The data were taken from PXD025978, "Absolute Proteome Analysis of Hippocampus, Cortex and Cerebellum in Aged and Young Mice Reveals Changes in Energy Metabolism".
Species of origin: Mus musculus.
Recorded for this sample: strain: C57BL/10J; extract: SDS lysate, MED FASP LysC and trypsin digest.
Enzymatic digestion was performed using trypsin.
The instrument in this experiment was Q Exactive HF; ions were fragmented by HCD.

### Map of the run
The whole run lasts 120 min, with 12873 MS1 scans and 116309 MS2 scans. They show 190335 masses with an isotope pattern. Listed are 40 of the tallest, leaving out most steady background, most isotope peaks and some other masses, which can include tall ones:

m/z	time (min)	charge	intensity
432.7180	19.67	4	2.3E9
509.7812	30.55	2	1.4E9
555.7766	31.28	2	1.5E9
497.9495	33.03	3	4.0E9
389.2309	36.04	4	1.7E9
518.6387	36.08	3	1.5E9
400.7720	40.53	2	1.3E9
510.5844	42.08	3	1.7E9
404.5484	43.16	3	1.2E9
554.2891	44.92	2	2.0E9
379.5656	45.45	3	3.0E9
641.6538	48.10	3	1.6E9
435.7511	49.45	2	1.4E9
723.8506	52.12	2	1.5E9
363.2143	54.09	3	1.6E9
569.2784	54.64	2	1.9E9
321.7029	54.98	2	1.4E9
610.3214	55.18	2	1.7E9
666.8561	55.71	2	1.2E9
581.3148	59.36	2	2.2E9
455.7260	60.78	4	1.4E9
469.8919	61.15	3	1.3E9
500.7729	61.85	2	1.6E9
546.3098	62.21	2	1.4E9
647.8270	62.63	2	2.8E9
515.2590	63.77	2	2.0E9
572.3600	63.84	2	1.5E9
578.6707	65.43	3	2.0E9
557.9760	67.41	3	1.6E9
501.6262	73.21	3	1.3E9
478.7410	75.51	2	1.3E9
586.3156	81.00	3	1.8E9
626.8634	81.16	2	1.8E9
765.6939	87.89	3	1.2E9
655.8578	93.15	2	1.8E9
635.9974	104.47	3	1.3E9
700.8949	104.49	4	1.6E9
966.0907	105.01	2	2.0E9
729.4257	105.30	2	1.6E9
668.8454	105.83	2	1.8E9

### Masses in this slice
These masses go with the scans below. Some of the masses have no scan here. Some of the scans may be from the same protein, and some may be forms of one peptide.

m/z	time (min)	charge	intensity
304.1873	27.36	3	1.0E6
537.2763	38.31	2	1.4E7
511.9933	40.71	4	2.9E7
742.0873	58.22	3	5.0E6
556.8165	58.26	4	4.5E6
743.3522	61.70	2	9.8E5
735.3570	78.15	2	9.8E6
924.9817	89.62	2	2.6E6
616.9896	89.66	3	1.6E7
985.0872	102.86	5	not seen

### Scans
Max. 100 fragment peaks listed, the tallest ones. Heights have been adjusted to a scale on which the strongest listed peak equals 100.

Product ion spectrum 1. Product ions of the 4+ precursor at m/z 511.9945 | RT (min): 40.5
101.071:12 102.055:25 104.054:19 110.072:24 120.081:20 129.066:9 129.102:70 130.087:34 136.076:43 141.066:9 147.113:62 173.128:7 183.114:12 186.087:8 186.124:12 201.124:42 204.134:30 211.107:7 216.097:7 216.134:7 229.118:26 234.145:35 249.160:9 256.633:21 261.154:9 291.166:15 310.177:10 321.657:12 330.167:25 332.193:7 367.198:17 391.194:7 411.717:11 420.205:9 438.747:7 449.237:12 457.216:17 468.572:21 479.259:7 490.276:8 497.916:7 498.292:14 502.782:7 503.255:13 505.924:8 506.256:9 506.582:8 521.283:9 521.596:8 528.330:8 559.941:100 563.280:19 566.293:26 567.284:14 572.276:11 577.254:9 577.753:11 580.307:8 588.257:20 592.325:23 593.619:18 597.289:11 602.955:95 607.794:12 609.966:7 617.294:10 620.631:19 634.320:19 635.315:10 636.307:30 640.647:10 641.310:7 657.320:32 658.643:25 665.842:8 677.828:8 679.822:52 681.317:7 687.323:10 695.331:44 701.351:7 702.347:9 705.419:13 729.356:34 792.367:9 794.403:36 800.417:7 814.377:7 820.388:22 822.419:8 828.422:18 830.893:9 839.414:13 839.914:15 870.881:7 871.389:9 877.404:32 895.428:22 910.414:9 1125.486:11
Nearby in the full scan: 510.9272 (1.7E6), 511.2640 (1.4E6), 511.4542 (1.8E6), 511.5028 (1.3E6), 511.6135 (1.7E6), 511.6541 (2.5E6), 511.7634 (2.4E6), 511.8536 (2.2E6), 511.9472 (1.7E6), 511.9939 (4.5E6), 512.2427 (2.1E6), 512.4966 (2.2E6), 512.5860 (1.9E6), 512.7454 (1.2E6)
Assigned peaks:
ion	m/z
Imm-Q	101.071
Imm-E	102.055
Imm-M	104.054
Imm-F	120.081
y1-H2O	129.102
y1-NH3	130.087
Imm-Y	136.076
y1	147.113
b2	186.087
SGA internal	216.097
y2-H2O	216.134
y2	234.145
y4	420.205
b4	457.216
y5	567.284
y9²⁺	572.276
b5	588.257
y10²⁺	607.794
y16³⁺	620.631
y11²⁺	636.307
y17³⁺	658.643
y12²⁺	679.822
b6	687.323
y13²⁺	729.356
Best match: ANDRMVSGAYRQEFGESK
Reliability: 0.99

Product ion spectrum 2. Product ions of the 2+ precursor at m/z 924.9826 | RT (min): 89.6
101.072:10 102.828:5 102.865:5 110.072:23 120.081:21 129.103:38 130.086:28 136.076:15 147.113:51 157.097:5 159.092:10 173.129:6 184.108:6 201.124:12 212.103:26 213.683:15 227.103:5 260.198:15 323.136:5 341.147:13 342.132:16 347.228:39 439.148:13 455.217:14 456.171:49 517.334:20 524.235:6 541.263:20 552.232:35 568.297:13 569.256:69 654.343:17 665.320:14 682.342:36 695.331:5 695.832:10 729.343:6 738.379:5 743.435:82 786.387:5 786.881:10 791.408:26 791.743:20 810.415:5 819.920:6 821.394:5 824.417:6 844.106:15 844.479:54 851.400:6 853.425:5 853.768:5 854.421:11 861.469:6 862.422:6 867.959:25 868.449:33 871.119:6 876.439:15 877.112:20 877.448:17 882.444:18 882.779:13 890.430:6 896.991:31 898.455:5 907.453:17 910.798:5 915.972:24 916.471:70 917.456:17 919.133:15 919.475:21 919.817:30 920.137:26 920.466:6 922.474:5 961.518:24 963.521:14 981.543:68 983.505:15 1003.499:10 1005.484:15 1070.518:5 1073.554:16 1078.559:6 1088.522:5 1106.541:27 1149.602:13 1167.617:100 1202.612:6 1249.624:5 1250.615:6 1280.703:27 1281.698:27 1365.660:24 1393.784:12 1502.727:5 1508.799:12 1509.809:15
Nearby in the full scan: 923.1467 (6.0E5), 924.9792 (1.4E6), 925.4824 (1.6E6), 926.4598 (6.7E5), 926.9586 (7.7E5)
Assigned peaks:
ion	m/z
Imm-H	110.072
y1-H2O	129.103
y1-NH3	130.086
y1	147.113
Imm-W	159.092
IS-CO internal	173.129
a2	184.108
IS internal	201.124
b2	212.103
PE internal	227.103
y2	260.198
b3-H2O	323.136
b3	341.147
PED internal	342.132
y3	347.228
b4-NH3	439.148
PEDL internal	455.217
b4	456.171
y5	517.334
a5	541.263
b5-NH3	552.232
PEDLI internal	568.297
b5	569.256
a6	654.343
b6-NH3	665.320
b6	682.342
b12²⁺	695.331
y7	743.435
b14-H2O²⁺	786.387
b14-NH3²⁺	786.881
y14-H2O²⁺	810.415
y8	844.479
b7-NH3	851.400
y15²⁺	867.959
parent-H2O²⁺	915.972
parent-NH3²⁺	916.471
y9-H2O	963.521
y9	981.543
b8	1005.484
b9-H2O	1088.522
b9	1106.541
y10-H2O	1149.602
y10	1167.617
y11	1280.703
y11 iso1	1281.698
y12	1393.784
b13	1502.727
y13	1508.799
y13 iso1	1509.809
Best match: NPEDLIWHTPEGISIK
Reliability: 0.99

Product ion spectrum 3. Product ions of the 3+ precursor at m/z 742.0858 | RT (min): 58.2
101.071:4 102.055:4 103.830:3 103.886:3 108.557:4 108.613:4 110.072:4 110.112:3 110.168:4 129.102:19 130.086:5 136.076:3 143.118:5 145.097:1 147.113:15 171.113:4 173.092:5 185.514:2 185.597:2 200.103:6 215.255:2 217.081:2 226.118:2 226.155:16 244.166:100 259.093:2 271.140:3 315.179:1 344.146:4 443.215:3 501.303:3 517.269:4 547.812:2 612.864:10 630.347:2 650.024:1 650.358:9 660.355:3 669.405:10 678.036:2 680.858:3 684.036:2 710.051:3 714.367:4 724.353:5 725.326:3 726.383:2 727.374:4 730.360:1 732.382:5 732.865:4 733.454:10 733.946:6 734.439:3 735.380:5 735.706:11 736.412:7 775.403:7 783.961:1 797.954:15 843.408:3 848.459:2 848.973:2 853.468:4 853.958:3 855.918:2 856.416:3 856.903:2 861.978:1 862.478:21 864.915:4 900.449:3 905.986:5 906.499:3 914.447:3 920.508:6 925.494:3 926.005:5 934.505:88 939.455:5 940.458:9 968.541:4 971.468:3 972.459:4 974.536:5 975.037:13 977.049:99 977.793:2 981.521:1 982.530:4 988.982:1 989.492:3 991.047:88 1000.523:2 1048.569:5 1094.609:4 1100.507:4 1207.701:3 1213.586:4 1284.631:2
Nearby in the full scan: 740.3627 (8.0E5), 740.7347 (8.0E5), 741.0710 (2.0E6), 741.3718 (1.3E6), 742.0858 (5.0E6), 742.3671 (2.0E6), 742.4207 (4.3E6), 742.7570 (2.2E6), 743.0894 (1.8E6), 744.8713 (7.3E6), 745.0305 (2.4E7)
Assigned peaks:
ion	m/z
Imm-Q	101.071
Imm-E	102.055
y1-H2O	129.102
y1-NH3	130.086
GI-CO internal	143.118
y1	147.113
GI internal	171.113
ES internal	217.081
y2-H2O	226.155
y2	244.166
EE internal	259.093
b3	315.179
y5	501.303
b10-NH3²⁺	547.812
b11²⁺	612.864
y6	630.347
b12²⁺	669.405
parent-NH3³⁺	736.412
b14²⁺	797.954
b8-NH3	853.468
b15-NH3²⁺	853.958
b15²⁺	862.478
b16²⁺	905.986
b17-H2O²⁺	925.494
b17²⁺	934.505
b9-NH3	981.521
y9-H2O	982.530
b18²⁺	991.047
y9	1000.523
b10-NH3	1094.609
b11-NH3	1207.701
Best match: SARIARNTQIIIQEESGIPK
Reliability: 0.90

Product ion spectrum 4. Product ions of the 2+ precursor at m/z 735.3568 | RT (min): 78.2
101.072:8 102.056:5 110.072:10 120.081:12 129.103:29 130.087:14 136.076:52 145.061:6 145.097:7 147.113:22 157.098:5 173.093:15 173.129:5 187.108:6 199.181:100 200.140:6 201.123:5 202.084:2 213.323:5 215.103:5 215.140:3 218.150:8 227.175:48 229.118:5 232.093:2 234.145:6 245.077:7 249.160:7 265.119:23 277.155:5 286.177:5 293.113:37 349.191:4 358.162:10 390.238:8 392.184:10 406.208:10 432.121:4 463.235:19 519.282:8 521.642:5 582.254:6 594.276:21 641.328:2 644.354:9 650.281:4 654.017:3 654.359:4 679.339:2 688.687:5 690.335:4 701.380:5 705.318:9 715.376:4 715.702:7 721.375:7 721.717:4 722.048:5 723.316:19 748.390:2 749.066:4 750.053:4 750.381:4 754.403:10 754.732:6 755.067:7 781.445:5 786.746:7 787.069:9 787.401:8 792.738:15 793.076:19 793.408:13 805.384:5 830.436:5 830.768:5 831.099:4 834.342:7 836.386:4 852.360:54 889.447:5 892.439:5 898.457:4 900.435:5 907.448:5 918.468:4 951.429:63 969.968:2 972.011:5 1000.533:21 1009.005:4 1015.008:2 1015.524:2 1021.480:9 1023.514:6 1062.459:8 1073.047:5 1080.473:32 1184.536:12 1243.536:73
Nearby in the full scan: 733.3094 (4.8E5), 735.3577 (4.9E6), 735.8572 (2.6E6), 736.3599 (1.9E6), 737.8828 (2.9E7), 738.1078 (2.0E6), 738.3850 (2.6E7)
Assigned peaks:
ion	m/z
Imm-E	102.056
y1-H2O	129.103
y1-NH3	130.087
Imm-Y	136.076
y1	147.113
a2	199.181
y2-H2O	200.140
y2-NH3	201.123
y2	218.150
b2	227.175
EV internal	229.118
IY-CO internal	249.160
YE-CO internal	265.119
IY internal	277.155
YE internal	293.113
y3	349.191
EVE internal	358.162
b3	390.238
YEV internal	392.184
y4	406.208
y5	463.235
b4	519.282
y6	594.276
y7	723.316
y8-H2O	834.342
y8	852.360
y9	951.429
y10-H2O	1062.459
y10	1080.473
y11	1243.536
Best match: LIYEVEEMGGMAK
Reliability: 0.99

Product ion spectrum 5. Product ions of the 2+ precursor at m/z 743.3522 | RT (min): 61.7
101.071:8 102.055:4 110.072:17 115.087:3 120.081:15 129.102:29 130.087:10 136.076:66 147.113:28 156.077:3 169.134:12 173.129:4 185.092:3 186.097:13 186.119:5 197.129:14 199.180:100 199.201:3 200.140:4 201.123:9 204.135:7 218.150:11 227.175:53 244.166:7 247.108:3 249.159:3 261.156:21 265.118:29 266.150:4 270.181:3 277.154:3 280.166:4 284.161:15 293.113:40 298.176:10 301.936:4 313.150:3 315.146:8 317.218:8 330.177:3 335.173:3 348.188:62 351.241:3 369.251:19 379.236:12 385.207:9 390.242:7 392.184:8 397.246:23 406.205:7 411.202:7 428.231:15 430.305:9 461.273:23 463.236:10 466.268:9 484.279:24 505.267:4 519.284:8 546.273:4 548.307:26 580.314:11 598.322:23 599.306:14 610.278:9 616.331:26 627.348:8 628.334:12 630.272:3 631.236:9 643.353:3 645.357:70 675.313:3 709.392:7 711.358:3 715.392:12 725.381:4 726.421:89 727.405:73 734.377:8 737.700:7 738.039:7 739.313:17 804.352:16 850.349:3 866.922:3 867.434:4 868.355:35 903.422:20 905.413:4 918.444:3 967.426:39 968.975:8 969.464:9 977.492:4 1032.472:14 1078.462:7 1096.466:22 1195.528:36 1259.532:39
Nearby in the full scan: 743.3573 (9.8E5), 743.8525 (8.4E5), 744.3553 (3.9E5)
Against scan 4, this peptide measures about 15.99 Da heavier. Shared peaks include that scan's b2, b3, b4, y1, y2 and y5. Shifted by that mass: that scan's y6 to 610.278, y7 to 739.313, y8 to 868.355, y9 to 967.426, y10 to 1096.466.
Assigned peaks:
ion	m/z
Imm-E	102.055
y1-H2O	129.102
y1-NH3	130.087
Imm-Y	136.076
y1	147.113
a2	199.180
y2-H2O	200.140
y2-NH3	201.123
y2	218.150
b2	227.175
b3	390.242
YEV internal	392.184
y5	463.236
IYEV internal	505.267
b4	519.284
y6-CH4SO	546.273
y6	610.278
y11²⁺	630.272
y7-CH4SO	675.313
parent-CH4SO²⁺	711.358
y7	739.313
y8-CH4SO	804.352
y8-H2O	850.349
y8	868.355
y9-CH4SO	903.422
y9	967.426
y10-CH4SO	1032.472
y10-H2O	1078.462
y10	1096.466
y11-CH4SO	1195.528
y11	1259.532
Best match: LIYEVEEM(ox)GGMAK
Reliability: 0.99

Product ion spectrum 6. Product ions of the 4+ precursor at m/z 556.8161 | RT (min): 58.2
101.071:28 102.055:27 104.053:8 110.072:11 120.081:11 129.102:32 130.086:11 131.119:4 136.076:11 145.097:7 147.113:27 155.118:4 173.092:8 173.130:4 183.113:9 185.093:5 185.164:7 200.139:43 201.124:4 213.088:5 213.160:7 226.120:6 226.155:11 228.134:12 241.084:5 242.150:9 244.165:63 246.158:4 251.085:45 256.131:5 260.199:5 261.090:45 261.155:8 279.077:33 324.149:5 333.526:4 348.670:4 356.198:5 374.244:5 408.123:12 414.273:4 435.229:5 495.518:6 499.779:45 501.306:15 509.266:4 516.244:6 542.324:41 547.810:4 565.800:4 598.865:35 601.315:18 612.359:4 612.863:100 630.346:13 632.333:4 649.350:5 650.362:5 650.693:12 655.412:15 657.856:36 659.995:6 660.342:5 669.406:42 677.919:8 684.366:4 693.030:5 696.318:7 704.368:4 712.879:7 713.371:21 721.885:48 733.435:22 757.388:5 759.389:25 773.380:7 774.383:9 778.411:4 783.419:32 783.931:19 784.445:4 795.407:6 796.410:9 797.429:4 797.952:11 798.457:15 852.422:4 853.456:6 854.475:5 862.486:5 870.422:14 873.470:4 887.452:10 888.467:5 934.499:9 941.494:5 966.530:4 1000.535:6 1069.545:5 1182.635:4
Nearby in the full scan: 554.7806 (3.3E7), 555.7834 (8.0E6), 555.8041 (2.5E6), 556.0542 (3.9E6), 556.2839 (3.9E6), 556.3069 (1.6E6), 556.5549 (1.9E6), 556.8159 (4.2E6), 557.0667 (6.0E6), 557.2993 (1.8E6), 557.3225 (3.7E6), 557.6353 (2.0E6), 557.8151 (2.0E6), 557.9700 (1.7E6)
The same neutral mass as scan 3, in a different charge state and at about the same time. The peaks in common include that scan's b14²⁺, b15²⁺, b17²⁺, y1, y2, y5, y6 and y9.
Assigned peaks:
ion	m/z
Imm-Q	101.071
Imm-E	102.055
y1-H2O	129.102
y1-NH3	130.086
y1	147.113
y2-H2O	226.155
y5-H2O²⁺	242.150
y2	244.165
b9³⁺	333.526
y4	414.273
y8-H2O²⁺	435.229
b9²⁺	499.779
y5	501.306
b10-NH3²⁺	547.810
b11²⁺	612.863
y6	630.346
b12²⁺	669.406
b13²⁺	733.435
y7	759.389
b14²⁺	797.952
b14²⁺ iso1	798.457
b8-NH3	853.456
y15-H2O²⁺	854.475
b15²⁺	862.486
y8-NH3	870.422
y8	887.452
b17²⁺	934.499
y9	1000.535
Best match: SARIARNTQIIIQEESGIPK
Reliability: 0.99

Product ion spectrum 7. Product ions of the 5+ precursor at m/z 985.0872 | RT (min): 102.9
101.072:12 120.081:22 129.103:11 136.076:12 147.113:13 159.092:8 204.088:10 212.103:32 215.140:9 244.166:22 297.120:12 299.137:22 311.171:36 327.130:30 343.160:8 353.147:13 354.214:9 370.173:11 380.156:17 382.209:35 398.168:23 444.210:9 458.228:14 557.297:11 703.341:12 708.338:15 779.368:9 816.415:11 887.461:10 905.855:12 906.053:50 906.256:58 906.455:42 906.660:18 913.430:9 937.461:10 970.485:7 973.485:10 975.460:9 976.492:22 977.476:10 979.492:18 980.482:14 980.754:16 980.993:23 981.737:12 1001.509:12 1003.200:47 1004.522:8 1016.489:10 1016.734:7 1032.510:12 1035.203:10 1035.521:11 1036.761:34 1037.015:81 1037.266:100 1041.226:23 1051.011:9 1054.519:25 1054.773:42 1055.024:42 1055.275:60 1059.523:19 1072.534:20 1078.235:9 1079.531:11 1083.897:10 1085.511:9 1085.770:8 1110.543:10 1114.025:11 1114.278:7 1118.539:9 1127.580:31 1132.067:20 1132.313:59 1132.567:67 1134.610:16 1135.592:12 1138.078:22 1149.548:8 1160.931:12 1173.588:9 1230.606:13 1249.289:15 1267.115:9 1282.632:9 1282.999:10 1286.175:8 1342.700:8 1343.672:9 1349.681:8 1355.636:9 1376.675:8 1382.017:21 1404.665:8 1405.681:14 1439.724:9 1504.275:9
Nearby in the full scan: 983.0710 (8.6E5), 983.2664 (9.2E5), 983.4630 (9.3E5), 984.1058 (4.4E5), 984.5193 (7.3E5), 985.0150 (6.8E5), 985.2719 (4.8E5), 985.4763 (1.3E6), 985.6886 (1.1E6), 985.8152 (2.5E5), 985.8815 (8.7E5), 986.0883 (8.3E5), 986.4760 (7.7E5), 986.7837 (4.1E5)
Assigned peaks: no ion series assigned
Best match: unassigned

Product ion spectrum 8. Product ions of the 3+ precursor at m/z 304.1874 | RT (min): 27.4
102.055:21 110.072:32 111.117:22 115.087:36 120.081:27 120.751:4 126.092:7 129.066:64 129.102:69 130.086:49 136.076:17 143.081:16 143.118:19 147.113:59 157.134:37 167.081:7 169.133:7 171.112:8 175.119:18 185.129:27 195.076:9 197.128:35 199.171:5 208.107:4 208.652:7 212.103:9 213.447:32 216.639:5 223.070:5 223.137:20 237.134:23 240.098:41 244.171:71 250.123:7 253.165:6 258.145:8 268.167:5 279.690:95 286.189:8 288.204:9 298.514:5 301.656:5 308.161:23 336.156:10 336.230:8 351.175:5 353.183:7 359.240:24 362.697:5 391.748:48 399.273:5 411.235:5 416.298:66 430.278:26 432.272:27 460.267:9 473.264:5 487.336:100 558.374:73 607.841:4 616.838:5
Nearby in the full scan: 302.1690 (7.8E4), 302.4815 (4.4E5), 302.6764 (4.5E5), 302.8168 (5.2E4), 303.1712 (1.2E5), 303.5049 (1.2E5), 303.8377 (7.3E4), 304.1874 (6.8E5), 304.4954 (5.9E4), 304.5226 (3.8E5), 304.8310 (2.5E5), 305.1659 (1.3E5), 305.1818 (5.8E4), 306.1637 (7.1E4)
Assigned peaks:
ion	m/z
AA-CO internal	115.087
y1-H2O	129.102
y1-NH3	130.086
AA internal	143.081
y1	147.113
AL-CO internal	157.134
AL internal	185.129
a2	197.128
y3²⁺	208.652
y4²⁺	244.171
y5²⁺	279.690
y2-NH3	286.189
parent-NH3³⁺	298.514
b3-NH3	336.156
b3	353.183
y7-NH3²⁺	391.748
y3-NH3	399.273
y3	416.298
y4	487.336
y5	558.374
Best match: (pyro)-QIQAALRK
Reliability: 0.90

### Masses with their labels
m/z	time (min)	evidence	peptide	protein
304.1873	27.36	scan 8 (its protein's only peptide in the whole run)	(pyro)-QIQAALRK	Olfr614 (rests on one peptide)
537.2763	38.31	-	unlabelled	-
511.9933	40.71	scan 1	ANDRMVSGAYRQEFGESK	Mmut
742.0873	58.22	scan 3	SARIARNTQIIIQEESGIPK	Mmut
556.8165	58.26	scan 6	SARIARNTQIIIQEESGIPK	Mmut
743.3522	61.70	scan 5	LIYEVEEM(ox)GGMAK	Mmut
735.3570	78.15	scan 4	LIYEVEEMGGMAK	Mmut
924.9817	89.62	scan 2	NPEDLIWHTPEGISIK	Mmut
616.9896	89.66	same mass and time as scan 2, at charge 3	NPEDLIWHTPEGISIK	Mmut
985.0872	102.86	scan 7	unlabelled	-

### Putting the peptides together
- Scans 1, 2, 3, 4, 5 and 6: 4 peptides of Methylmalonyl-CoA mutase, mitochondrial (Mmut, P16332). These scans cover residues 53-68, 399-418, 443-455 and 576-593 of its 748 residues.